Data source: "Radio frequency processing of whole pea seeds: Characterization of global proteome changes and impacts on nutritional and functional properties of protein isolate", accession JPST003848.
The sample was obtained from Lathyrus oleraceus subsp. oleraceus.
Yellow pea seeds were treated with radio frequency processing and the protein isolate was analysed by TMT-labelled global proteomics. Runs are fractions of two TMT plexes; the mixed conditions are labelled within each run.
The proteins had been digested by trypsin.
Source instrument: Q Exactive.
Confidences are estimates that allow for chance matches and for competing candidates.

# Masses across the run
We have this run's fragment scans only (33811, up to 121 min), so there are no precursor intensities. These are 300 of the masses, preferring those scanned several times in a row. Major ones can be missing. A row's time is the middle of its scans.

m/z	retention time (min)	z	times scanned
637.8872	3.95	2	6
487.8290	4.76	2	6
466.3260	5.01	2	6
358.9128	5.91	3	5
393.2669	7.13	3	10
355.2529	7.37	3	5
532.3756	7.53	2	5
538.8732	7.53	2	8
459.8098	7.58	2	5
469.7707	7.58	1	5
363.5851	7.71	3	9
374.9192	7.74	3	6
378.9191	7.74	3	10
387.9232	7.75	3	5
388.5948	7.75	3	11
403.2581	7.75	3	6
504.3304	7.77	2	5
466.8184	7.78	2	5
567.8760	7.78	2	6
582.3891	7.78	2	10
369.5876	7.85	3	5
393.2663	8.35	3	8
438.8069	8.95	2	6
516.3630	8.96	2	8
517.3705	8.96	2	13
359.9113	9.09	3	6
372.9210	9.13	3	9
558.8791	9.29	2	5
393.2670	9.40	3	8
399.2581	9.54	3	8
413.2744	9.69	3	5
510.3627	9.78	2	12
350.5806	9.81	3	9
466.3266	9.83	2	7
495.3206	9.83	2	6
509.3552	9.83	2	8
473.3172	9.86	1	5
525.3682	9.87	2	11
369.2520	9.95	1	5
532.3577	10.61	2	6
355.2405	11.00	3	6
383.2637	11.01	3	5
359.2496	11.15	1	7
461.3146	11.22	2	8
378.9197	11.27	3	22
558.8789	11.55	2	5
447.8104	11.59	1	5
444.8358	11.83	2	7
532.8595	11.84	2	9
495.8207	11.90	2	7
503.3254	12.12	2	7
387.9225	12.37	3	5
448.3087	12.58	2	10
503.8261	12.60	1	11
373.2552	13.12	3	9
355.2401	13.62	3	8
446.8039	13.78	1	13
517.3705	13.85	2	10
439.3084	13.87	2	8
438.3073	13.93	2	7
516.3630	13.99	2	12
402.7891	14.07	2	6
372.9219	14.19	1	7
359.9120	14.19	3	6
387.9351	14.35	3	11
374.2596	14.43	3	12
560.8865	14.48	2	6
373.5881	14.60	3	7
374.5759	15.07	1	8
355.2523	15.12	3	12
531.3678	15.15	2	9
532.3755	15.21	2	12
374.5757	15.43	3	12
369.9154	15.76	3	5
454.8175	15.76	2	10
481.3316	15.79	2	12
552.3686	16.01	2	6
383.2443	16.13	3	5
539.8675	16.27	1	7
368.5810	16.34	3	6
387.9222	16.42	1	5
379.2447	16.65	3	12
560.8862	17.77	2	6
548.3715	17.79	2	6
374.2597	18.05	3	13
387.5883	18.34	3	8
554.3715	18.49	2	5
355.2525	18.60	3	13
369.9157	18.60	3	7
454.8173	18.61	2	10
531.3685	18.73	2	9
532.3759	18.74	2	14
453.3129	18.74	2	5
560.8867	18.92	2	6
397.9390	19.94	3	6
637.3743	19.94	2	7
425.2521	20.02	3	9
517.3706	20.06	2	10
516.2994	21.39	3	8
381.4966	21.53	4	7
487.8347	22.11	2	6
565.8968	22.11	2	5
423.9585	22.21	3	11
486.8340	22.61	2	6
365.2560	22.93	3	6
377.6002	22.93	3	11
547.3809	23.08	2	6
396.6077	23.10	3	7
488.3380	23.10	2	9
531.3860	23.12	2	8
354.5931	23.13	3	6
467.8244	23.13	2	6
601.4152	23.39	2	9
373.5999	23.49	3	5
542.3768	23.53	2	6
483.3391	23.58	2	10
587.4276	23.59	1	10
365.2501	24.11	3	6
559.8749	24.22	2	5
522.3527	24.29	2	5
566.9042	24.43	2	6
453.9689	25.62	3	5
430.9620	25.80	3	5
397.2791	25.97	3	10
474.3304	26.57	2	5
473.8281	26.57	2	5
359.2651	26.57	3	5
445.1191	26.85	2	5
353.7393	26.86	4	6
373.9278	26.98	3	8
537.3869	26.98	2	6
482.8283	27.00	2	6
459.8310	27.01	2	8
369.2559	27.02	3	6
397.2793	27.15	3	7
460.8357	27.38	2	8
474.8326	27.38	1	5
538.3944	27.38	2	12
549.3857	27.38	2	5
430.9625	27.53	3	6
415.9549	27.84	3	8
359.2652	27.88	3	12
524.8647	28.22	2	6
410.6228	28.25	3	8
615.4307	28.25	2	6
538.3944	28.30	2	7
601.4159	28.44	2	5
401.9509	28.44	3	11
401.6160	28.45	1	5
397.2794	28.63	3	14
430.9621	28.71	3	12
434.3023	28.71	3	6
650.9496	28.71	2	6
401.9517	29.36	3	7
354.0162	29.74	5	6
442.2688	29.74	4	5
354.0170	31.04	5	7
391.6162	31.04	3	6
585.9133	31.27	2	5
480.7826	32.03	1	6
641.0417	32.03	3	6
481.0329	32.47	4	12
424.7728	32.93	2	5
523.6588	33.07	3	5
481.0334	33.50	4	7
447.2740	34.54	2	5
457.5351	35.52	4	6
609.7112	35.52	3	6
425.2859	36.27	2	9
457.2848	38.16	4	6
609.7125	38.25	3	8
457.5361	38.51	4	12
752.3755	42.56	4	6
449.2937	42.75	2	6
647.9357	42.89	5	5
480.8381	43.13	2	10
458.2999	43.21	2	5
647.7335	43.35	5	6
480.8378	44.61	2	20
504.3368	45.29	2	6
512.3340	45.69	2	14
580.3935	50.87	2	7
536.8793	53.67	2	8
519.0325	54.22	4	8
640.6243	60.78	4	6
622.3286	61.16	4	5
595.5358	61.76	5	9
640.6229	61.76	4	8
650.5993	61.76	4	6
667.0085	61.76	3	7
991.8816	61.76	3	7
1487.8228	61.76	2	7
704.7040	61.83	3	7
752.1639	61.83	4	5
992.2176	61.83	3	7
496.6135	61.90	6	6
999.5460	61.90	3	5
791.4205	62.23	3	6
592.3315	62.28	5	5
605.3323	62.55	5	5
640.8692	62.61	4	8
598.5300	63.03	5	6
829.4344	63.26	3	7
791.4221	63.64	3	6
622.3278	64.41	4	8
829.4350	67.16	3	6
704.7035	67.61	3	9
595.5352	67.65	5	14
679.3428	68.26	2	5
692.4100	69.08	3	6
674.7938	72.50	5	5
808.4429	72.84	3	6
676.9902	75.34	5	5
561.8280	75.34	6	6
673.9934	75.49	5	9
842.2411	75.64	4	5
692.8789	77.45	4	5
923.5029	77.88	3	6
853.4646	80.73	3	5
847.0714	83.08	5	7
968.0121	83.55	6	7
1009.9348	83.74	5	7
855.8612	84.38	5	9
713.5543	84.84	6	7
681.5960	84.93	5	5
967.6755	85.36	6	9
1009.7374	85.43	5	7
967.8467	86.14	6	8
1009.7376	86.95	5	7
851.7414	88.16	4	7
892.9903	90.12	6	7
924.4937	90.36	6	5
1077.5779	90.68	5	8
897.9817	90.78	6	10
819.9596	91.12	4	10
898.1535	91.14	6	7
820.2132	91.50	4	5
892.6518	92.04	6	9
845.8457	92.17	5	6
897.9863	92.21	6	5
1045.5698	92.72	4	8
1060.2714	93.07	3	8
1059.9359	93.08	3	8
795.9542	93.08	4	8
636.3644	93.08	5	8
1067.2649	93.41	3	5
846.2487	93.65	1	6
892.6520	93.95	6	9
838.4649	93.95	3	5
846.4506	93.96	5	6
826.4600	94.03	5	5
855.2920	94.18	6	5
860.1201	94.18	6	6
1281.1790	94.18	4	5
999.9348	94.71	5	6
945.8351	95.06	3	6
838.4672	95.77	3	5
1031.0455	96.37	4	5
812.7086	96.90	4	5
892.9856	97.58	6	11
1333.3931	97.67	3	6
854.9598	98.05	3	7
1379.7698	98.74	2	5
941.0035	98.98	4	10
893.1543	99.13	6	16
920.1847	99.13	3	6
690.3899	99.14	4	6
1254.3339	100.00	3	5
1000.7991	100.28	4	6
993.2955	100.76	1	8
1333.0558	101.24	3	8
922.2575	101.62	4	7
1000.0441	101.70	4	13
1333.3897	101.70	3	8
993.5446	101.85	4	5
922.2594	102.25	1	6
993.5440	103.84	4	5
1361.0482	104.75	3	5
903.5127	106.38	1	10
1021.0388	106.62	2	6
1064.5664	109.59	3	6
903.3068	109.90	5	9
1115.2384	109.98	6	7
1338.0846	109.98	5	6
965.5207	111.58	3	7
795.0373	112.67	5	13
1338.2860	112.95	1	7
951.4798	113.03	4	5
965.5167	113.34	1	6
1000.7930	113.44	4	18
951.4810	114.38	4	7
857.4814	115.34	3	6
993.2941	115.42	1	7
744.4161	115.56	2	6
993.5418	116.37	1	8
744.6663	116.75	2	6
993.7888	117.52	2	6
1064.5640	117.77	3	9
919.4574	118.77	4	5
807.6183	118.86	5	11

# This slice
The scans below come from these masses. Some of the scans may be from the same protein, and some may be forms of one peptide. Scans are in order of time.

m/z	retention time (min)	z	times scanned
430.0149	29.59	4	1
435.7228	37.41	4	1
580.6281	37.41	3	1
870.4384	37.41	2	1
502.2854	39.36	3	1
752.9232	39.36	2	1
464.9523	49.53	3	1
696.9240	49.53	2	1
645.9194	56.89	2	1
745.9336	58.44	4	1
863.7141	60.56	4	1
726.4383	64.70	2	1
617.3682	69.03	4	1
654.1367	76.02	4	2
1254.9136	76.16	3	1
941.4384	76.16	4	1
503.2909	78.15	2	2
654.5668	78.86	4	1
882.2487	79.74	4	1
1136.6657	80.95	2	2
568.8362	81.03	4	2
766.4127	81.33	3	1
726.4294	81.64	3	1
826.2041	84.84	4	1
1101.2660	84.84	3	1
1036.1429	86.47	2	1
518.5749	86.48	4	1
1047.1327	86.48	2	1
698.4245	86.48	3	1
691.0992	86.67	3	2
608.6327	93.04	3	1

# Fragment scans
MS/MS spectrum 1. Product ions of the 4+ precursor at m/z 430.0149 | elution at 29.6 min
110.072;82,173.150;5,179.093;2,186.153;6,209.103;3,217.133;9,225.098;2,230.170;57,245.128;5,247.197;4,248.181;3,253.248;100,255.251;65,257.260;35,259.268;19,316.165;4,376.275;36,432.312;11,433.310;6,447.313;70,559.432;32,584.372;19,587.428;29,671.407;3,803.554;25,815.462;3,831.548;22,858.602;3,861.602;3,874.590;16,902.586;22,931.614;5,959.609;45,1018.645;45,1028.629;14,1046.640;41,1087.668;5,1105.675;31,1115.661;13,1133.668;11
Ions assigned: 110.072 [imm(H)], 209.103 [internal HA], 217.133 [internal PF-CO], 225.098 [internal SH], 230.170 [cleaved tag], 245.128 [internal PF], 316.165 [internal PFA], 376.275 [y1], 447.313 [y2], 559.432 [a1], 584.372 [y3], 587.428 [b1], 671.407 [y4], 803.554 [a3], 815.462 [y6], 831.548 [b3], 874.590 [a4], 902.586 [b4], 931.614 [a5], 959.609 [b5], 1018.645 [a6], 1028.629 [b6-H2O], 1046.640 [b6], 1105.675 [a7], 1115.661 [b7-H2O], 1133.668 [b7]
Sequence: [TMT6plex]-K[TMT6plex]PFAGSSHAK[TMT6plex]
Certainty: confident
From: Ribosomal 40S subunit protein S23B (KIW84_031700, A0A9D5B0Y2)

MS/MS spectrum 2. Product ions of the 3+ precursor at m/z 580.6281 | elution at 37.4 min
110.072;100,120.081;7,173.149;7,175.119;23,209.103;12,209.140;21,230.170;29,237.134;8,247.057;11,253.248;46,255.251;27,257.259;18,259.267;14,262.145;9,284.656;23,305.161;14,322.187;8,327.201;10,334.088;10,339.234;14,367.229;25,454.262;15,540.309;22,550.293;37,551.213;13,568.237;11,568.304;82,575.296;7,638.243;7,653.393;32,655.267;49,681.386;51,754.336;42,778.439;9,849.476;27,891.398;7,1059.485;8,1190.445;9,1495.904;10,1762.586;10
Ions assigned: 110.072 [imm(H)], 120.081 [imm(F)], 175.119 [y1], 209.103 [internal AH], 209.140 [internal HV-CO], 230.170 [cleaved tag], 237.134 [internal HV], 247.057 [internal PC[+45.9877]], 284.656 [b3^2], 305.161 [y2-NH3], 322.187 [y2], 334.088 [internal SPC[+45.9877]], 339.234 [a1], 367.229 [b1], 454.262 [b2], 540.309 [a3], 550.293 [b3-H2O], 551.213 [y4-NH3], 568.237 [y4], 568.304 [b3], 638.243 [y5-NH3], 653.393 [a4], 655.267 [y5], 681.386 [b4], 754.336 [y6], 778.439 [b5], 849.476 [b6], 891.398 [y7], 1059.485 [y9]
Sequence: [+229.1629]-HSNIPAHVSPC[+45.9877]FR
Certainty: probable
From: Small ribosomal subunit protein uS17 (KIW84_041186, A0A9D4X9J8)

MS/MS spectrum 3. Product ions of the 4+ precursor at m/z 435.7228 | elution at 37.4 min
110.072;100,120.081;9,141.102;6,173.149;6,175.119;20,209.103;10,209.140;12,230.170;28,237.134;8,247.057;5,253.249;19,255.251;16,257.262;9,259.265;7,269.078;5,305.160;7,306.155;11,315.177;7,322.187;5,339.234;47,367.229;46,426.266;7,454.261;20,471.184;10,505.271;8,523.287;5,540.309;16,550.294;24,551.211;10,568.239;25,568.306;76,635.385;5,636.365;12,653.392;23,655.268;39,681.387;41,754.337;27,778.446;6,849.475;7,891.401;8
The same neutral mass as scan 2, in a different charge state and at about the same time. Shared peaks include scan 2's b5, b6, y1, y2, y4, y5, y6 and y7.
Ions assigned: 110.072 [imm(H)], 120.081 [imm(F)], 175.119 [y1], 209.103 [internal AH], 209.140 [internal HV-CO], 230.170 [cleaved tag], 237.134 [internal HV], 247.057 [internal PC[+45.9877]], 305.160 [y2-NH3], 306.155 [internal PAH], 322.187 [y2], 339.234 [a1], 367.229 [b1], 426.266 [a2], 454.261 [b2], 471.184 [y3], 540.309 [a3], 550.294 [b3-H2O], 551.211 [y4-NH3], 568.239 [y4], 568.306 [b3], 653.392 [a4], 655.268 [y5], 681.387 [b4], 754.337 [y6], 778.446 [b5], 849.475 [b6], 891.401 [y7]
Sequence: [+229.1629]-HSNIPAHVSPC[+45.9877]FR
Certainty: probable
From: Small ribosomal subunit protein uS17 (KIW84_041186, A0A9D4X9J8)

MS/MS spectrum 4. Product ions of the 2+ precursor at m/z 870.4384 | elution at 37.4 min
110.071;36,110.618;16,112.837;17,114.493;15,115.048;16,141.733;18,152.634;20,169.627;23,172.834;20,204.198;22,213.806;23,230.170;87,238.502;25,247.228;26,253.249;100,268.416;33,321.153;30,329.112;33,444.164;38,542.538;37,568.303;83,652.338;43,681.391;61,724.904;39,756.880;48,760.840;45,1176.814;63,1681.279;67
Ions assigned: 110.071 [imm(H)], 230.170 [cleaved tag], 568.303 [b3], 681.391 [b4]
Sequence: [+229.1629]-HSNIPAHVSPC[+45.9877]FR
Certainty: possible
From: Small ribosomal subunit protein uS17 (KIW84_041186, A0A9D4X9J8), if the peptide is right

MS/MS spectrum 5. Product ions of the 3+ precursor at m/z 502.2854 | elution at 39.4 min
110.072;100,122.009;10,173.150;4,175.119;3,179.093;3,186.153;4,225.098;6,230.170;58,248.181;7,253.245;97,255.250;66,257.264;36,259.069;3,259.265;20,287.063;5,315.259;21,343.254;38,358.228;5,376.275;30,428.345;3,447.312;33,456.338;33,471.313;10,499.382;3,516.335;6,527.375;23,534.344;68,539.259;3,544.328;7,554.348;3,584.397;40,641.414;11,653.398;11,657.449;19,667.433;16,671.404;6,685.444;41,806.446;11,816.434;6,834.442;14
Ions assigned: 110.072 [imm(H)], 225.098 [internal HS], 230.170 [cleaved tag], 259.069 [internal C[+45.9877]H-CO], 287.063 [internal C[+45.9877]H], 315.259 [a1], 343.254 [b1], 376.275 [y1], 428.345 [a2], 447.312 [y2], 456.338 [b2], 499.382 [a3], 516.335 [y3-H2O], 527.375 [b3], 534.344 [y3], 584.397 [b4], 653.398 [y4-H2O], 657.449 [a5], 667.433 [b5-H2O], 671.404 [y4], 685.444 [b5], 806.446 [a6], 816.434 [b6-H2O], 834.442 [b6]
Sequence: [+229.1629]-IIAGTC[+45.9877]HSAK[+229.1629]
Certainty: probable
From: Small ribosomal subunit protein uS17 (KIW84_041186, A0A9D4X9J8)

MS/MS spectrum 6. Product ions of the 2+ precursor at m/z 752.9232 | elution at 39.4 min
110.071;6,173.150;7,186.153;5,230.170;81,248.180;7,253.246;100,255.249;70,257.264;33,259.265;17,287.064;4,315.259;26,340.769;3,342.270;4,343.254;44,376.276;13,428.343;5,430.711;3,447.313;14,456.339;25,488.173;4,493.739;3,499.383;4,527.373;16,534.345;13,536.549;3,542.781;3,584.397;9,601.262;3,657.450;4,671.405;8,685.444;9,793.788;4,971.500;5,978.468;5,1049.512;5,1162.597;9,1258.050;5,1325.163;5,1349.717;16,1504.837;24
Same neutral mass as scan 5, in a different charge state and at about the same time. Recurring here: that scan's b2, b3, b4, b5, y1, y2, y3 and y4.
Ions assigned: 110.071 [imm(H)], 230.170 [cleaved tag], 315.259 [a1], 343.254 [b1], 376.276 [y1], 428.343 [a2], 447.313 [y2], 456.339 [b2], 499.383 [a3], 527.373 [b3], 534.345 [y3], 584.397 [b4], 657.450 [a5], 671.405 [y4], 685.444 [b5], 971.500 [b7], 978.468 [y7], 1049.512 [y8], 1162.597 [y9], 1504.837 [precursor]
Sequence: [+229.1629]-IIAGTC[+45.9877]HSAK[+229.1629]
Certainty: probable
From: Small ribosomal subunit protein uS17 (KIW84_041186, A0A9D4X9J8)

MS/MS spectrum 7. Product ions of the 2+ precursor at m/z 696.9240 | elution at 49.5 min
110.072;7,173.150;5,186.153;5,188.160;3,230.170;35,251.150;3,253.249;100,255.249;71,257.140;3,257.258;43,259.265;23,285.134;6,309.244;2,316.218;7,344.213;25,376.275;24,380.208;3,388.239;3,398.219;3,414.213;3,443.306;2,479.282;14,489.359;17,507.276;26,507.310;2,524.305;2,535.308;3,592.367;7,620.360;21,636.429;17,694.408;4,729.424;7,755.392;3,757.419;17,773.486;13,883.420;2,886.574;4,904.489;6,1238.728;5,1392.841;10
Ions assigned: 110.072 [imm(H)], 230.170 [cleaved tag], 316.218 [a1], 344.213 [b1], 376.275 [y1], 398.219 [internal LHF], 414.213 [internal YLH], 479.282 [a2], 489.359 [y2], 507.276 [b2], 592.367 [a3], 620.360 [b3], 636.429 [y3], 729.424 [a4], 757.419 [b4], 773.486 [y4], 886.574 [y5], 904.489 [b5], 1392.841 [precursor]
Sequence: [TMT6plex]-NYLHFIK[TMT6plex]
Certainty: confident
From: Small ribosomal subunit protein uS17 (KIW84_041186, A0A9D4X9J8)

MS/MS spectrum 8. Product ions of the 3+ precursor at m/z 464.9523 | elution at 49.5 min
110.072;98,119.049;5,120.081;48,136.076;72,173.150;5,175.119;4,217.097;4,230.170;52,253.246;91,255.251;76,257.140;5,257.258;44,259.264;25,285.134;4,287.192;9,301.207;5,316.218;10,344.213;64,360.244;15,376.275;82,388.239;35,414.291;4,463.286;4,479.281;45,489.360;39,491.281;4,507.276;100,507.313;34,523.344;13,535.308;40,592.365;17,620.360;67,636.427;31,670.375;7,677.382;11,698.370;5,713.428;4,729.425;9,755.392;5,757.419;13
The same neutral mass as scan 7, in a different charge state and at about the same time. The peaks in common include scan 7's b1, b2, b3, b4, y1, y2 and y3.
Ions assigned: 110.072 [imm(H)], 120.081 [imm(F)], 136.076 [imm(Y)], 230.170 [cleaved tag], 257.140 [internal HF-CO], 285.134 [internal HF], 316.218 [a1], 344.213 [b1], 376.275 [y1], 479.281 [a2], 489.360 [y2], 507.276 [b2], 592.365 [a3], 620.360 [b3], 636.427 [y3], 729.425 [a4], 757.419 [b4]
Sequence: [TMT6plex]-NYLHFIK[TMT6plex]
Certainty: confident
From: Small ribosomal subunit protein uS17 (KIW84_041186, A0A9D4X9J8)

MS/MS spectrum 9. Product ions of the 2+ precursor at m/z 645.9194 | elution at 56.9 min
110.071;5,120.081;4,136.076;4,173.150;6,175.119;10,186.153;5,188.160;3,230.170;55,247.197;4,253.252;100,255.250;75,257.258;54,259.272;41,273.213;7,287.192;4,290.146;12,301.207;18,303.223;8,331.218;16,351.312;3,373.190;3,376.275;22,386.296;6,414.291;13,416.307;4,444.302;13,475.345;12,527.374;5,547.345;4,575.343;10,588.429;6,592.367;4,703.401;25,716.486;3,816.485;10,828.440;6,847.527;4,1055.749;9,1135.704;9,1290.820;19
Ions assigned: 230.170 [cleaved tag], 303.223 [a1], 331.218 [b1], 373.190 [internal LMQ], 376.275 [y1], 416.307 [a2], 444.302 [b2], 475.345 [y2], 547.345 [a3], 575.343 [b3], 588.429 [y3], 703.401 [b4], 716.486 [y4], 816.485 [b5], 847.527 [y5], 1290.820 [precursor]
Sequence: [TMT6plex]-TLMQIVK[TMT6plex]
Certainty: probable
From: phosphoribosylformylglycinamidine synthase (KIW84_070666, A0A9D4VG90)

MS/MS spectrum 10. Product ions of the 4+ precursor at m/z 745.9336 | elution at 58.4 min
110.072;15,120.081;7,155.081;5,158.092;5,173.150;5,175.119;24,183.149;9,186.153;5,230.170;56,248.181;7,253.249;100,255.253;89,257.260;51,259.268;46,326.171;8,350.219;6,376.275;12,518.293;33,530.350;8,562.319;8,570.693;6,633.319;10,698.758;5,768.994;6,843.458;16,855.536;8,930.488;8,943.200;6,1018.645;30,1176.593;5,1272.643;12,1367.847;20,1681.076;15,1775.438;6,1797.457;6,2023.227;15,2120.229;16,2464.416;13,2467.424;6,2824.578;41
Ions assigned: 120.081 [imm(F)], 158.092 [y1-NH3], 175.119 [y1], 230.170 [cleaved tag], 326.171 [internal PLD], 518.293 [y4], 562.319 [b3], 633.319 [y5], 843.458 [y7], 930.488 [y8], 1018.645 [b5], 1272.643 [y12], 1367.847 [b8-NH3], 2120.229 [b16-H2O]
Sequence: [TMT6plex]-GFQVK[TMT6plex]PLRPVQPGSTSPLDLTER
Certainty: probable
From: phosphoribosylformylglycinamidine synthase (KIW84_070666, A0A9D4VG90)

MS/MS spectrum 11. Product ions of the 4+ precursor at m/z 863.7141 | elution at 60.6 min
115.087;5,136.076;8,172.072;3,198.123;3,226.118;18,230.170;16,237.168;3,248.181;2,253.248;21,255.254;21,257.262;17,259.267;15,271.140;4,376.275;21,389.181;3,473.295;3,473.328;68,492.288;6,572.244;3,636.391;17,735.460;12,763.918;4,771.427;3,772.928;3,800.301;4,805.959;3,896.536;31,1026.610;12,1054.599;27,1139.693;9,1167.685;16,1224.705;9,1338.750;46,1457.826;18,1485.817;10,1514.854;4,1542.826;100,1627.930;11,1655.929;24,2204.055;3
Ions assigned: 136.076 [imm(Y)], 172.072 [internal GN], 198.123 [internal PQ-CO], 226.118 [internal PQ], 230.170 [cleaved tag], 237.168 [y2^2], 271.140 [internal GNV], 376.275 [y1], 389.181 [internal PQY], 473.328 [y2], 492.288 [b5^2], 636.391 [y3], 735.460 [y4], 896.536 [b4], 1026.610 [a6], 1054.599 [b6], 1139.693 [a7], 1167.685 [b7], 1224.705 [b8], 1338.750 [b9], 1457.826 [a10], 1485.817 [b10], 1514.854 [a11], 1542.826 [b11], 1627.930 [a12], 1655.929 [b12]
Sequence: [TMT6plex]-GK[TMT6plex]HDSAIGNFGIPQYGGSMAGNVVYPK[TMT6plex]
Certainty: confident
From: Vacuolar-sorting receptor 1 (BP80, P93484)

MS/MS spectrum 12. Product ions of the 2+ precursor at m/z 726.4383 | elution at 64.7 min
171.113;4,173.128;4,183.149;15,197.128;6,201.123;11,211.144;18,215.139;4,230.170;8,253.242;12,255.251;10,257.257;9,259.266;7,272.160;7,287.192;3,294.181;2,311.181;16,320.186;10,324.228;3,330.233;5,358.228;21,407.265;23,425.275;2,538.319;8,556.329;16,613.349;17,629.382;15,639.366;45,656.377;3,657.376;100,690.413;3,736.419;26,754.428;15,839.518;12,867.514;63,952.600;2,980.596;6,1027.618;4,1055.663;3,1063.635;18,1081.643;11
Ions assigned: 230.170 [cleaved tag], 330.233 [a1], 358.228 [b1], 867.514 [y5], 980.596 [y6]
Sequence: [TMT6plex]-QNLNTLYK[TMT6plex]
Certainty: unlikely
From: Heparanase-like protein 1 (KIW84_041595, A0A9D4X8N1), if the peptide is right

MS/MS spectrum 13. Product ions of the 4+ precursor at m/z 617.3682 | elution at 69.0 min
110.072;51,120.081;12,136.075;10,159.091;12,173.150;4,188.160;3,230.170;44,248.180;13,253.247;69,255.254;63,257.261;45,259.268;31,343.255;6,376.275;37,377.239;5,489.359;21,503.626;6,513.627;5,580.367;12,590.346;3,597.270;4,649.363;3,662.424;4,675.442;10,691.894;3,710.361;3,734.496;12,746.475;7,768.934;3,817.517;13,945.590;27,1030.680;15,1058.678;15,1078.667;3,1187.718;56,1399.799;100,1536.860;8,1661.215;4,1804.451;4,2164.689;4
Ions assigned: 110.072 [imm(H)], 120.081 [imm(F)], 159.091 [imm(W)], 230.170 [cleaved tag], 376.275 [y1], 377.239 [b1], 489.359 [y2], 675.442 [y3], 691.894 [b8-NH3^2], 734.496 [b2], 746.475 [y4], 768.934 [b9^2], 817.517 [y5], 945.590 [b4], 1030.680 [a5], 1058.678 [b5], 1187.718 [b6], 1399.799 [b8], 1536.860 [b9]
Sequence: [TMT6plex]-FK[TMT6plex]PNLEPDHLAAWLK[TMT6plex]
Certainty: confident
From: Protein disulfide-isomerase (KIW84_052612, A0A9D4WP68)

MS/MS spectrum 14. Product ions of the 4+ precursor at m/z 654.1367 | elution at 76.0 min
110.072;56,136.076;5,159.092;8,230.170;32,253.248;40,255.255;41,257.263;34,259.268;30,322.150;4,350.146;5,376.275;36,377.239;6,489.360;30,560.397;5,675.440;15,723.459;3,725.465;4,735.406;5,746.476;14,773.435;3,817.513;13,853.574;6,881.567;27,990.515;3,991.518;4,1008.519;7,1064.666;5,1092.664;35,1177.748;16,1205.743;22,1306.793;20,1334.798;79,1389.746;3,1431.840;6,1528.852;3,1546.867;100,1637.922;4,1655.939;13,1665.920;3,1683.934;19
Relative to scan 13, the neutral mass is about 147.07 Da heavier. The peaks in common include that scan's b1, y1, y2, y3, y4 and y5. Moved by the same mass: that scan's b2 to 881.567 (b3 here), b4 to 1092.664 (b5 here), b5 to 1205.743 (b6 here), b6 to 1334.798 (b7 here), b8 to 1546.867 (b9 here).
Ions assigned: 110.072 [imm(H)], 159.092 [imm(W)], 230.170 [cleaved tag], 350.146 [internal PDH], 376.275 [y1], 377.239 [b1], 489.360 [y2], 675.440 [y3], 746.476 [y4], 817.513 [y5], 853.574 [a3], 881.567 [b3], 1064.666 [a5], 1092.664 [b5], 1177.748 [a6], 1205.743 [b6], 1306.793 [a7], 1334.798 [b7], 1431.840 [b8], 1528.852 [b9-H2O], 1546.867 [b9], 1655.939 [a10], 1665.920 [b10-H2O], 1683.934 [b10]
Sequence: [TMT6plex]-FFK[TMT6plex]PNLEPDHLAAWLK[TMT6plex]
Certainty: confident
From: Protein disulfide-isomerase (KIW84_052612, A0A9D4WP68)

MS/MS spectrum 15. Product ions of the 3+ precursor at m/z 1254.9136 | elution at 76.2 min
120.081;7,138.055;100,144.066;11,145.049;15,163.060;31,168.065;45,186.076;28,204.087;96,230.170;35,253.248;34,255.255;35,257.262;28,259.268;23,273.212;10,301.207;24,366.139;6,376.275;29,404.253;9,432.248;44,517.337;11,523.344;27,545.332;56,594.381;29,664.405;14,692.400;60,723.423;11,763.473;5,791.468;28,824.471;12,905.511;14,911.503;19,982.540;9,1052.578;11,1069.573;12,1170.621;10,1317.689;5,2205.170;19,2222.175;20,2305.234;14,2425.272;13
Ions assigned: 120.081 [imm(F)], 138.055 [ox HexNAc fragment], 144.066 [ox HexNAc fragment], 168.065 [ox HexNAc-2H2O], 186.076 [ox HexNAc-H2O], 204.087 [ox HexNAc], 230.170 [cleaved tag], 273.212 [a1], 301.207 [b1], 366.139 [ox HexHexNAc], 376.275 [y1], 404.253 [a2], 432.248 [b2], 517.337 [a3], 523.344 [y2], 545.332 [b3], 594.381 [y3], 664.405 [a4], 692.400 [b4], 723.423 [y4], 763.473 [a5], 791.468 [b5], 824.471 [y5], 905.511 [b6], 911.503 [y6], 982.540 [y7], 1052.578 [b7], 1069.573 [y8], 1170.621 [y9], 1317.689 [y10], 2222.175 [Y0], 2425.272 [Y1]
Sequence: [TMT6plex]-AMLFVN[Glycan:HexNAc2Hex7]FTSASTEAFK[TMT6plex]
Certainty: probable
From: Protein disulfide-isomerase (KIW84_052612, A0A9D4WP68)

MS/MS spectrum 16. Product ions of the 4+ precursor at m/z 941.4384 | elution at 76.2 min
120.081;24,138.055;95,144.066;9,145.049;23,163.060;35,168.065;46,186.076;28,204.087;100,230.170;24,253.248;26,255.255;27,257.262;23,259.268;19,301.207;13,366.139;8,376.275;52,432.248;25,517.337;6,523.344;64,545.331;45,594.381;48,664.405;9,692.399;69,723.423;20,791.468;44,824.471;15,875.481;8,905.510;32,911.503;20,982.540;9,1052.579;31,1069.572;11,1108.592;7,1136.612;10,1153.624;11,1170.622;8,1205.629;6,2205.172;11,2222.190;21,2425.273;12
Ions assigned: 120.081 [imm(F)], 138.055 [ox HexNAc fragment], 144.066 [ox HexNAc fragment], 168.065 [ox HexNAc-2H2O], 186.076 [ox HexNAc-H2O], 204.087 [ox HexNAc], 230.170 [cleaved tag], 301.207 [b1], 366.139 [ox HexHexNAc], 376.275 [y1], 432.248 [b2], 517.337 [a3], 523.344 [y2], 545.331 [b3], 594.381 [y3], 664.405 [a4], 692.399 [b4], 723.423 [y4], 791.468 [b5], 824.471 [y5], 905.510 [b6], 911.503 [y6], 982.540 [y7], 1052.579 [b7], 1069.572 [y8], 1153.624 [b8], 1170.622 [y9], 2222.190 [Y0], 2425.273 [Y1]
Sequence: [TMT6plex]-AMLFVN[Glycan:HexNAc2Hex7]FTSASTEAFK[TMT6plex]
Certainty: probable
From: Protein disulfide-isomerase (KIW84_052612, A0A9D4WP68)

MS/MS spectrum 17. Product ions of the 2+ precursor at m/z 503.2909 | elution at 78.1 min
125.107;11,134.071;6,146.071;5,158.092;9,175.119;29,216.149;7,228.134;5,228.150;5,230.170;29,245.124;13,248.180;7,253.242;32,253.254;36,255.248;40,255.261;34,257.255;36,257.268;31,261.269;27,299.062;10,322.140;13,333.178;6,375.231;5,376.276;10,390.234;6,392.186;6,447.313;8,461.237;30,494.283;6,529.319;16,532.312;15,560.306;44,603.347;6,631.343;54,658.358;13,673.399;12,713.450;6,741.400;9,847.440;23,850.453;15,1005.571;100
Ions assigned: 158.092 [y1-NH3], 175.119 [y1], 230.170 [cleaved tag], 375.231 [y3], 494.283 [precursor-H2O^2], 532.312 [a3], 560.306 [b3], 603.347 [a4], 631.343 [b4], 1005.571 [precursor]
Sequence: [TMT6plex]-GWSASIR
Certainty: likely
From: phosphoribosylformylglycinamidine synthase (KIW84_070666, A0A9D4VG90), if the peptide is right

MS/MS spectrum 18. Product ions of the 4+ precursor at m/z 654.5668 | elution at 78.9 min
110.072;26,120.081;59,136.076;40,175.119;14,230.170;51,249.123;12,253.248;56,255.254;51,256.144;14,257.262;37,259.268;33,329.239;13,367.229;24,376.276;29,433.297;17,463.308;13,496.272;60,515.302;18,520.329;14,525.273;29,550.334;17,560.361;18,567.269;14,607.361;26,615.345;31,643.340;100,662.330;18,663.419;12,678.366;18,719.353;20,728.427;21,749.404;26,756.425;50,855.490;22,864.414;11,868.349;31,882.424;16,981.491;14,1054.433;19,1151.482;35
Ions assigned: 110.072 [imm(H)], 120.081 [imm(F)], 136.076 [imm(Y)], 230.170 [cleaved tag], 367.229 [b1], 376.276 [y1], 496.272 [b2], 525.273 [y2], 615.345 [a3], 643.340 [b3], 662.330 [y3], 719.353 [y4], 728.427 [a4], 756.425 [b4], 855.490 [b5], 868.349 [y5], 1054.433 [y6], 1151.482 [y7]
Sequence: [+229.1629]-HEFIVVEFYAPWC[+45.9877]GHC[+45.9877]K[+229.1629]
Certainty: probable
From: Protein disulfide-isomerase (KIW84_052612, A0A9D4WP68)

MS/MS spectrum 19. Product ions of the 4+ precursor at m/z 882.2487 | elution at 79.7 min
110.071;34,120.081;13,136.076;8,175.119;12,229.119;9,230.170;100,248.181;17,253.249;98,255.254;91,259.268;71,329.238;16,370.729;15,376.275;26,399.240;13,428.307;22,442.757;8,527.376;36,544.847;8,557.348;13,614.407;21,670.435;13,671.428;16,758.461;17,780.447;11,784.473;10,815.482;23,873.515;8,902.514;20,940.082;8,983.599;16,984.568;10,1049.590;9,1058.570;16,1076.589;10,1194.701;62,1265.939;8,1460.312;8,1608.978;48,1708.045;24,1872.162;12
Ions assigned: 110.071 [imm(H)], 120.081 [imm(F)], 175.119 [y1], 229.119 [internal VE], 230.170 [cleaved tag], 329.238 [b1], 428.307 [b2], 527.376 [b3], 614.407 [b4], 671.428 [b5], 758.461 [b6], 815.482 [b7], 902.514 [b8], 984.568 [y8], 1058.570 [b10-H2O], 1194.701 [y10], 1608.978 [y12], 1708.045 [y13]
Sequence: [TMT6plex]-VVVSGSGSSSVEEQSGLVGK[TMT6plex]PLAEVIHLFR
Certainty: confident
From: phosphoribosylformylglycinamidine synthase (KIW84_070666, A0A9D4VG90)

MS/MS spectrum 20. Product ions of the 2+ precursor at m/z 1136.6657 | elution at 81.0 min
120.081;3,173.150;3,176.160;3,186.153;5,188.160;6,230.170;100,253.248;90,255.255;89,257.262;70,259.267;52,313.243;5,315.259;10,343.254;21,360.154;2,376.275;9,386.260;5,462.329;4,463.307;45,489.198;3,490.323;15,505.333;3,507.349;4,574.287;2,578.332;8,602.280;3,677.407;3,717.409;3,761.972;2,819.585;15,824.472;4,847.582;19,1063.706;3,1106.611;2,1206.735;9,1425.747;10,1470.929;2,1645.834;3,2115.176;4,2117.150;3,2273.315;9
Ions assigned: 120.081 [imm(F)], 230.170 [cleaved tag], 315.259 [a1], 343.254 [b1], 360.154 [internal PFD], 376.275 [y1], 462.329 [a2], 463.307 [y2], 489.198 [internal PFDE], 490.323 [b2], 578.332 [y3], 602.280 [internal PFDEL], 677.407 [y4], 717.409 [internal K[TMT6plex]PFD], 819.585 [a3], 824.472 [y5], 847.582 [b3], 1206.735 [b6], 1425.747 [y10]
Sequence: [TMT6plex]-LFK[TMT6plex]PFDELFVDSK[TMT6plex]
Certainty: confident
From: Protein disulfide-isomerase (KIW84_052612, A0A9D4WP68)

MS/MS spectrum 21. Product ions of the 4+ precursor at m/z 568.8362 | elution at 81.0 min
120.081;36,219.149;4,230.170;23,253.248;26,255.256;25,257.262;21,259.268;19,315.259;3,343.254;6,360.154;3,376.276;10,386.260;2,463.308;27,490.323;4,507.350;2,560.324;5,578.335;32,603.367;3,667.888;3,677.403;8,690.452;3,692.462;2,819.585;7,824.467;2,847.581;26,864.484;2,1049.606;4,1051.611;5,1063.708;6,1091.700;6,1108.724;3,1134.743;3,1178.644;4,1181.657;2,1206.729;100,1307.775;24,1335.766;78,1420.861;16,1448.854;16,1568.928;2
Same neutral mass as scan 20, in a different charge state and at about the same time. Shared peaks include that scan's b2, b3, b6, y1, y2, y3, y4 and y5.
Ions assigned: 120.081 [imm(F)], 230.170 [cleaved tag], 315.259 [a1], 343.254 [b1], 360.154 [internal PFD], 376.276 [y1], 463.308 [y2], 490.323 [b2], 560.324 [y3-H2O], 578.335 [y3], 677.403 [y4], 819.585 [a3], 824.467 [y5], 847.581 [b3], 1063.708 [a5], 1091.700 [b5], 1206.729 [b6], 1307.775 [a7], 1335.766 [b7], 1420.861 [a8], 1448.854 [b8]
Sequence: [TMT6plex]-LFK[TMT6plex]PFDELFVDSK[TMT6plex]
Certainty: confident
From: Protein disulfide-isomerase (KIW84_052612, A0A9D4WP68)

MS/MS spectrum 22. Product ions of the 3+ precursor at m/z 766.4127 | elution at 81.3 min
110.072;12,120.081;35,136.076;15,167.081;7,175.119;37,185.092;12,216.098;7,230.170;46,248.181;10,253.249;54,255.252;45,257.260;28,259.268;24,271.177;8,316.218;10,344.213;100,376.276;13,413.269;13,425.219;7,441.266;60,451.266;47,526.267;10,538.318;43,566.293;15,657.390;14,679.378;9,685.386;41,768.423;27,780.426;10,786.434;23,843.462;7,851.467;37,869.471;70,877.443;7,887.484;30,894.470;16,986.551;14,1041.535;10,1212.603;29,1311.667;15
Ions assigned: 120.081 [imm(F)], 136.076 [imm(Y)], 175.119 [y1], 216.098 [internal NT], 230.170 [cleaved tag], 271.177 [y2-NH3], 316.218 [a1], 344.213 [b1], 413.269 [a2], 441.266 [b2], 451.266 [y3], 538.318 [b3], 566.293 [y4], 657.390 [a4], 679.378 [y5], 685.386 [b4], 768.423 [b5-H2O], 780.426 [y6], 786.434 [b5], 869.471 [b6-H2O], 877.443 [y7-NH3], 887.484 [b6], 894.470 [y7], 986.551 [b7], 1041.535 [y8], 1212.603 [y10], 1311.667 [y11]
Sequence: [TMT6plex]-NPPFTTVVGNFNTLDYLR
Certainty: confident
From: NADH-ubiquinone oxidoreductase 21kDa subunit N-terminal domain-containing protein (KIW84_014778, A0A9D5BNZ0)

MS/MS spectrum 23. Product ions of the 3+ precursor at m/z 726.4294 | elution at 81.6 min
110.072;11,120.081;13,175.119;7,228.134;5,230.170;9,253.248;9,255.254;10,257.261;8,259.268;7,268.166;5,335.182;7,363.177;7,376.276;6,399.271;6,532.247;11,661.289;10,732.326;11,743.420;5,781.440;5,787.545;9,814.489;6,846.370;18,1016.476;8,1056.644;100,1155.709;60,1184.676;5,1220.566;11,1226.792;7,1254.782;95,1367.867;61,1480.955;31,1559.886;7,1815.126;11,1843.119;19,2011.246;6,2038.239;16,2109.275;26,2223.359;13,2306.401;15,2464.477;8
Ions assigned: 120.081 [imm(F)], 230.170 [cleaved tag], 376.276 [y1], 781.440 [y5], 814.489 [b6], 1184.676 [b9]
Sequence: [TMT6plex]-VVVGETLQEIVFNSGK[TMT6plex]
Certainty: probable
From: Protein disulfide-isomerase (KIW84_052612, A0A9D4WP68)

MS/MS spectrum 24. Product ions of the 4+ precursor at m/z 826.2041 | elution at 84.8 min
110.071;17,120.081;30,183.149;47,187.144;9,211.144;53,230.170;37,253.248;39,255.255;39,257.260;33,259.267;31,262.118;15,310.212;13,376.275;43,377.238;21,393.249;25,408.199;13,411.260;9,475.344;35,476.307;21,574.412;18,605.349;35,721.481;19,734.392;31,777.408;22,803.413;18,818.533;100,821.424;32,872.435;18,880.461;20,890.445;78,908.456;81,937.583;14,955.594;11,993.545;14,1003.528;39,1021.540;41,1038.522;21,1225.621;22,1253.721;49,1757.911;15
Ions assigned: 110.071 [imm(H)], 120.081 [imm(F)], 183.149 [internal IP-CO], 211.144 [internal IP], 230.170 [cleaved tag], 262.118 [internal FN], 310.212 [internal PLV], 376.275 [y1], 377.238 [b1], 411.260 [internal SIPL], 475.344 [y2], 476.307 [b2], 574.412 [y3], 605.349 [b3], 721.481 [y4], 734.392 [b4], 803.413 [b5-H2O], 818.533 [y5], 821.424 [b5], 880.461 [a6], 890.445 [b6-H2O], 908.456 [b6], 955.594 [y6], 993.545 [a7], 1003.528 [b7-H2O], 1021.540 [b7], 1253.721 [y9], 1757.911 [y13]
Sequence: [TMT6plex]-FVEESSIPLVTIFNNEPSNHPFVVK[TMT6plex]
Certainty: confident
From: Protein disulfide-isomerase (KIW84_052612, A0A9D4WP68)

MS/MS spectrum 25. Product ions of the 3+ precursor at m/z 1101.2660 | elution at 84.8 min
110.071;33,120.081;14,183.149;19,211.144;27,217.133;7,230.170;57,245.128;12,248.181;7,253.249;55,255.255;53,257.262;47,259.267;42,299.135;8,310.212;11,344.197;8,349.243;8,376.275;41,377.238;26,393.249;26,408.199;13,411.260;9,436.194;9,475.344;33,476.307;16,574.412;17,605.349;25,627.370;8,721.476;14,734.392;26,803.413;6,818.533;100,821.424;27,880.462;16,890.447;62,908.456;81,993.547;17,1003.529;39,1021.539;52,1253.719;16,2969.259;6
Same neutral mass as scan 24, at another charge and at about the same time. Recurring here: scan 24's b6, b7, y1, y2, y3, y4, y5 and y9.
Ions assigned: 110.071 [imm(H)], 120.081 [imm(F)], 183.149 [internal IP-CO], 211.144 [internal IP], 217.133 [internal PF-CO], 230.170 [cleaved tag], 245.128 [internal PF], 299.135 [internal PSN], 310.212 [internal PLV], 344.197 [internal PFV], 349.243 [a1], 376.275 [y1], 377.238 [b1], 411.260 [internal SIPL], 436.194 [internal PSNH], 475.344 [y2], 476.307 [b2], 574.412 [y3], 605.349 [b3], 627.370 [y9^2], 721.476 [y4], 734.392 [b4], 803.413 [b5-H2O], 818.533 [y5], 821.424 [b5], 880.462 [a6], 890.447 [b6-H2O], 908.456 [b6], 993.547 [a7], 1003.529 [b7-H2O], 1021.539 [b7], 1253.719 [y9]
Sequence: [TMT6plex]-FVEESSIPLVTIFNNEPSNHPFVVK[TMT6plex]
Certainty: confident
From: Protein disulfide-isomerase (KIW84_052612, A0A9D4WP68)

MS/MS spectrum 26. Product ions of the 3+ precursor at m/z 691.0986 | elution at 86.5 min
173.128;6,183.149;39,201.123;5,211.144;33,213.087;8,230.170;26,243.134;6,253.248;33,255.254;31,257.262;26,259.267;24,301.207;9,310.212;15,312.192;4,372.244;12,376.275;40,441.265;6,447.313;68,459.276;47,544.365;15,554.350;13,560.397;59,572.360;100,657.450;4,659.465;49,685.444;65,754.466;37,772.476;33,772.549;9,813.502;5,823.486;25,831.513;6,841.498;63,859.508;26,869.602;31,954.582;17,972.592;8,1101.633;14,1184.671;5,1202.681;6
Ions assigned: 173.128 [internal SI-CO], 183.149 [internal PI-CO], 201.123 [internal SI], 211.144 [internal PI], 230.170 [cleaved tag], 243.134 [internal LE], 301.207 [b1], 310.212 [internal PIV], 312.192 [internal TPI], 372.244 [b2], 376.275 [y1], 441.265 [b3-H2O], 447.313 [y2], 459.276 [b3], 544.365 [a4], 554.350 [b4-H2O], 560.397 [y3], 572.360 [b4], 657.450 [a5], 659.465 [y4], 685.444 [b5], 754.466 [b6-H2O], 772.476 [b6], 772.549 [y5], 831.513 [a7], 841.498 [b7-H2O], 859.508 [b7], 869.602 [y6], 954.582 [b8-H2O], 972.592 [b8], 1101.633 [b9], 1184.671 [b10-H2O], 1202.681 [b10]
Sequence: [TMT6plex]-AASILSSLETPIVLAK[TMT6plex]
Certainty: confident
From: Protein disulfide-isomerase (KIW84_052612, A0A9D4WP68)

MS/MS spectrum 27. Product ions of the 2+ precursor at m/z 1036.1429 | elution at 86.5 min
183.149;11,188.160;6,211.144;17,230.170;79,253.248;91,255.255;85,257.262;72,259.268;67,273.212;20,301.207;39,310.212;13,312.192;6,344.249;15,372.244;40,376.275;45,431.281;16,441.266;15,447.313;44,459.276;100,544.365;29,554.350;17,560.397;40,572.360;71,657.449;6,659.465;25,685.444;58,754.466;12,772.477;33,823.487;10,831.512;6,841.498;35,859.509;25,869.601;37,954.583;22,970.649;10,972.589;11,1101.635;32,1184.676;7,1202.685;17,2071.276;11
The same neutral mass as scan 26, in a different charge state and at about the same time. Shared peaks include that scan's b8, b9, b10, y1, y2, y3, y4 and y6.
Ions assigned: 183.149 [internal PI-CO], 211.144 [internal PI], 230.170 [cleaved tag], 273.212 [a1], 301.207 [b1], 310.212 [internal PIV], 312.192 [internal TPI], 344.249 [a2], 372.244 [b2], 376.275 [y1], 431.281 [a3], 441.266 [b3-H2O], 447.313 [y2], 459.276 [b3], 544.365 [a4], 554.350 [b4-H2O], 560.397 [y3], 572.360 [b4], 657.449 [a5], 659.465 [y4], 685.444 [b5], 754.466 [b6-H2O], 772.477 [b6], 831.512 [a7], 841.498 [b7-H2O], 859.509 [b7], 869.601 [y6], 954.583 [b8-H2O], 970.649 [y7], 972.589 [b8], 1101.635 [b9], 1184.676 [b10-H2O], 1202.685 [b10], 2071.276 [precursor]
Sequence: [TMT6plex]-AASILSSLETPIVLAK[TMT6plex]
Certainty: confident
From: Protein disulfide-isomerase (KIW84_052612, A0A9D4WP68)

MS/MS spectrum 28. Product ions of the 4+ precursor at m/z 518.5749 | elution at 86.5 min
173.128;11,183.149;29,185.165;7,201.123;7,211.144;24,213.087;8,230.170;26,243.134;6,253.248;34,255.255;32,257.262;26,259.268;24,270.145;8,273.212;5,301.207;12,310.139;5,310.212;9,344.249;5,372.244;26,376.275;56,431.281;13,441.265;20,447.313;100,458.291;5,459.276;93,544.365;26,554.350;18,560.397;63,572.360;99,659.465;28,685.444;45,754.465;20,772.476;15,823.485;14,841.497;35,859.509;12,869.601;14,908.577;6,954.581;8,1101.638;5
The same neutral mass as scan 27, in a different charge state and at about the same time. The peaks in common include scan 27's b6, b7, b9, y1, y2, y3, y4 and y6.
Ions assigned: 173.128 [internal SI-CO], 183.149 [internal PI-CO], 201.123 [internal SI], 211.144 [internal PI], 230.170 [cleaved tag], 243.134 [internal LE], 273.212 [a1], 301.207 [b1], 310.212 [internal PIV], 344.249 [a2], 372.244 [b2], 376.275 [y1], 431.281 [a3], 441.265 [b3-H2O], 447.313 [y2], 459.276 [b3], 544.365 [a4], 554.350 [b4-H2O], 560.397 [y3], 572.360 [b4], 659.465 [y4], 685.444 [b5], 754.465 [b6-H2O], 772.476 [b6], 841.497 [b7-H2O], 859.509 [b7], 869.601 [y6], 954.581 [b8-H2O], 1101.638 [b9]
Sequence: [TMT6plex]-AASILSSLETPIVLAK[TMT6plex]
Certainty: confident
From: Protein disulfide-isomerase (KIW84_052612, A0A9D4WP68)

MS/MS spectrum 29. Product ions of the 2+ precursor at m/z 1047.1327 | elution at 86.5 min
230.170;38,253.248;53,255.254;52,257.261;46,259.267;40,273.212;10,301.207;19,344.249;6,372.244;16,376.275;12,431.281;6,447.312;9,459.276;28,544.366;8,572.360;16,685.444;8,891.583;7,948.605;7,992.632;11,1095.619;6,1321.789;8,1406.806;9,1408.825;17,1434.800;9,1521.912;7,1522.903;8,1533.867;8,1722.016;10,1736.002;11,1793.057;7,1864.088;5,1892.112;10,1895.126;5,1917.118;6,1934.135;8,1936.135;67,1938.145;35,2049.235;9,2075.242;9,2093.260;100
Ions assigned: -
Sequence: no confident match

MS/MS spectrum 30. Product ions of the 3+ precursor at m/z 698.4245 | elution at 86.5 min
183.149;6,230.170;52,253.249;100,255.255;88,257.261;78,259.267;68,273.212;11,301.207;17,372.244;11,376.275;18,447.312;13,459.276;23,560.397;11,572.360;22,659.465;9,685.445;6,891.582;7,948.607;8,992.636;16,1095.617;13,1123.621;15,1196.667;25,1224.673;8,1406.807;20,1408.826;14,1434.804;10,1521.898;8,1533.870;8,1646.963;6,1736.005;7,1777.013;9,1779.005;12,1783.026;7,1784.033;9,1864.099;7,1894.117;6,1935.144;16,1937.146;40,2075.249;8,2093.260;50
Relative to scan 26, this peptide measures about 21.98 Da heavier. Shared peaks include that scan's b2, b3, b4, b5, y1, y2, y3 and y4. Moved by the same mass: that scan's b9 to 1123.621, b10 to 1224.673.
Ions assigned: 230.170 [cleaved tag], 273.212 [a1], 301.207 [b1], 372.244 [b2], 376.275 [y1], 447.312 [y2], 459.276 [b3], 560.397 [y3], 572.360 [b4], 659.465 [y4], 685.445 [b5], 1095.617 [a9], 1123.621 [b9], 1196.667 [a10], 1224.673 [b10], 1406.807 [a12], 1408.826 [y11], 1434.804 [b12], 1521.898 [y12], 1533.870 [b13], 1646.963 [b14], 2093.260 [precursor]
Sequence: [TMT6plex]-AASILSSLETPIVLAK[TMT6plex] with a sodium ion in place of a proton (+21.982 Da); the site is not settled
Certainty: probable
From: Protein disulfide-isomerase (KIW84_052612, A0A9D4WP68)

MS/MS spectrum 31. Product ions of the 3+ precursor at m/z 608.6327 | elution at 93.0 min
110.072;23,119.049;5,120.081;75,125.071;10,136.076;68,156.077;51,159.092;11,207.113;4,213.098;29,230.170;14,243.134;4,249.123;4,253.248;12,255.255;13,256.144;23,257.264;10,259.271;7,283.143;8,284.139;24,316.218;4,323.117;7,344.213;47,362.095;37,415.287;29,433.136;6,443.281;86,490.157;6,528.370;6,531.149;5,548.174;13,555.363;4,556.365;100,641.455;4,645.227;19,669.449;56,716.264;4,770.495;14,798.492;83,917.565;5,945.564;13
Ions assigned: 110.072 [imm(H)], 120.081 [imm(F)], 136.076 [imm(Y)], 156.077 [y1], 159.092 [imm(W)], 213.098 [y2], 230.170 [cleaved tag], 243.134 [internal LE], 256.144 [internal PW-CO], 284.139 [internal PW], 316.218 [a1], 323.117 [y5^2], 344.213 [b1], 362.095 [y3], 415.287 [a2], 433.136 [internal PWC[+45.9877]], 443.281 [b2], 490.157 [internal PWC[+45.9877]G], 528.370 [a3], 548.174 [y4], 556.365 [b3], 641.455 [a4], 645.227 [y5], 669.449 [b4], 716.264 [y6], 770.495 [a5], 798.492 [b5], 917.565 [a6], 945.564 [b6]
Sequence: [+229.1629]-NVLLEFYAPWC[+45.9877]GH
Certainty: probable
From: Protein disulfide-isomerase (KIW84_052612, A0A9D4WP68)

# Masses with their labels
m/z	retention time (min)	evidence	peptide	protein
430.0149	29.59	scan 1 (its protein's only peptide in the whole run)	[TMT6plex]-K[TMT6plex]PFAGSSHAK[TMT6plex]	Ribosomal 40S subunit protein S23B (A0A9D5B0Y2) (rests on one peptide)
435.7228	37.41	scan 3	[+229.1629]-HSNIPAHVSPC[+45.9877]FR	Small ribosomal subunit protein uS17 (A0A9D4X9J8)
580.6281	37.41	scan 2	[+229.1629]-HSNIPAHVSPC[+45.9877]FR	Small ribosomal subunit protein uS17 (A0A9D4X9J8)
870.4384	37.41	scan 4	[+229.1629]-HSNIPAHVSPC[+45.9877]FR (uncertain)	Small ribosomal subunit protein uS17 (A0A9D4X9J8), if the peptide is right
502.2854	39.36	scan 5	[+229.1629]-IIAGTC[+45.9877]HSAK[+229.1629]	Small ribosomal subunit protein uS17 (A0A9D4X9J8)
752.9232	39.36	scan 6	[+229.1629]-IIAGTC[+45.9877]HSAK[+229.1629]	Small ribosomal subunit protein uS17 (A0A9D4X9J8)
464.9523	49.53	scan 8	[TMT6plex]-NYLHFIK[TMT6plex]	Small ribosomal subunit protein uS17 (A0A9D4X9J8)
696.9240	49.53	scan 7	[TMT6plex]-NYLHFIK[TMT6plex]	Small ribosomal subunit protein uS17 (A0A9D4X9J8)
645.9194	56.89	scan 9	[TMT6plex]-TLMQIVK[TMT6plex]	phosphoribosylformylglycinamidine synthase (A0A9D4VG90)
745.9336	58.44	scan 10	[TMT6plex]-GFQVK[TMT6plex]PLRPVQPGSTSPLDLTER	phosphoribosylformylglycinamidine synthase (A0A9D4VG90)
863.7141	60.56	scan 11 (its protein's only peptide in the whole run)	[TMT6plex]-GK[TMT6plex]HDSAIGNFGIPQYGGSMAGNVVYPK[TMT6plex]	BP80 (rests on one peptide)
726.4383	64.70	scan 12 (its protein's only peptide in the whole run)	[TMT6plex]-QNLNTLYK[TMT6plex] (only a guess)	Heparanase-like protein 1 (A0A9D4X8N1), if the peptide is right (rests on one peptide)
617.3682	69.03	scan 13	[TMT6plex]-FK[TMT6plex]PNLEPDHLAAWLK[TMT6plex]	Protein disulfide-isomerase (A0A9D4WP68)
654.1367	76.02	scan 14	[TMT6plex]-FFK[TMT6plex]PNLEPDHLAAWLK[TMT6plex]	Protein disulfide-isomerase (A0A9D4WP68)
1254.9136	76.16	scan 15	[TMT6plex]-AMLFVN[Glycan:HexNAc2Hex7]FTSASTEAFK[TMT6plex]	Protein disulfide-isomerase (A0A9D4WP68)
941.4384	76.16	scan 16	[TMT6plex]-AMLFVN[Glycan:HexNAc2Hex7]FTSASTEAFK[TMT6plex]	Protein disulfide-isomerase (A0A9D4WP68)
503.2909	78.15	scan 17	[TMT6plex]-GWSASIR (uncertain)	phosphoribosylformylglycinamidine synthase (A0A9D4VG90), if the peptide is right
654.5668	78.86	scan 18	[+229.1629]-HEFIVVEFYAPWC[+45.9877]GHC[+45.9877]K[+229.1629]	Protein disulfide-isomerase (A0A9D4WP68)
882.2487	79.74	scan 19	[TMT6plex]-VVVSGSGSSSVEEQSGLVGK[TMT6plex]PLAEVIHLFR	phosphoribosylformylglycinamidine synthase (A0A9D4VG90)
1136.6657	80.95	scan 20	[TMT6plex]-LFK[TMT6plex]PFDELFVDSK[TMT6plex]	Protein disulfide-isomerase (A0A9D4WP68)
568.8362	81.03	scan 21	[TMT6plex]-LFK[TMT6plex]PFDELFVDSK[TMT6plex]	Protein disulfide-isomerase (A0A9D4WP68)
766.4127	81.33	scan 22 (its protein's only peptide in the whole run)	[TMT6plex]-NPPFTTVVGNFNTLDYLR	NADH-ubiquinone oxidoreductase 21kDa subunit N-terminal domain-containing protein (A0A9D5BNZ0) (rests on one peptide)
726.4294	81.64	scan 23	[TMT6plex]-VVVGETLQEIVFNSGK[TMT6plex]	Protein disulfide-isomerase (A0A9D4WP68)
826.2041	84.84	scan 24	[TMT6plex]-FVEESSIPLVTIFNNEPSNHPFVVK[TMT6plex]	Protein disulfide-isomerase (A0A9D4WP68)
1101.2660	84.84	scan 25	[TMT6plex]-FVEESSIPLVTIFNNEPSNHPFVVK[TMT6plex]	Protein disulfide-isomerase (A0A9D4WP68)
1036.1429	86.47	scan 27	[TMT6plex]-AASILSSLETPIVLAK[TMT6plex]	Protein disulfide-isomerase (A0A9D4WP68)
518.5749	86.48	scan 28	[TMT6plex]-AASILSSLETPIVLAK[TMT6plex]	Protein disulfide-isomerase (A0A9D4WP68)
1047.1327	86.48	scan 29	unassigned	-
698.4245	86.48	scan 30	[TMT6plex]-AASILSSLETPIVLAK[TMT6plex] and a sodium ion in place of a proton (+21.982 Da), position not fixed by the fragments	Protein disulfide-isomerase (A0A9D4WP68)
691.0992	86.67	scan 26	[TMT6plex]-AASILSSLETPIVLAK[TMT6plex]	Protein disulfide-isomerase (A0A9D4WP68)
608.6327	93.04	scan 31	[+229.1629]-NVLLEFYAPWC[+45.9877]GH	Protein disulfide-isomerase (A0A9D4WP68)

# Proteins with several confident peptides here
- Scans 2, 3, 5, 6, 7 and 8: 3 peptides of Small ribosomal subunit protein uS17 (KIW84_041186, A0A9D4X9J8). These scans cover residues 279-288, 298-304 and 313-325 of its 367 residues. Scan 4 may belong here too.
- Scans 9, 10 and 19: 3 peptides of phosphoribosylformylglycinamidine synthase (KIW84_070666, A0A9D4VG90). These scans cover residues 65-94, 336-342 and 365-387 of its 1410 residues. Scan 17 may belong here too.
- Scans 13, 14, 15, 16, 18, 20, 21, 23, 24, 25, 26, 27, 28, 30 and 31: 9 peptides of Protein disulfide-isomerase (KIW84_052612, A0A9D4WP68). These scans cover residues 48-64, 73-88, 216-228, 238-262, 271-286, 338-353 and 379-407 of its 510 residues.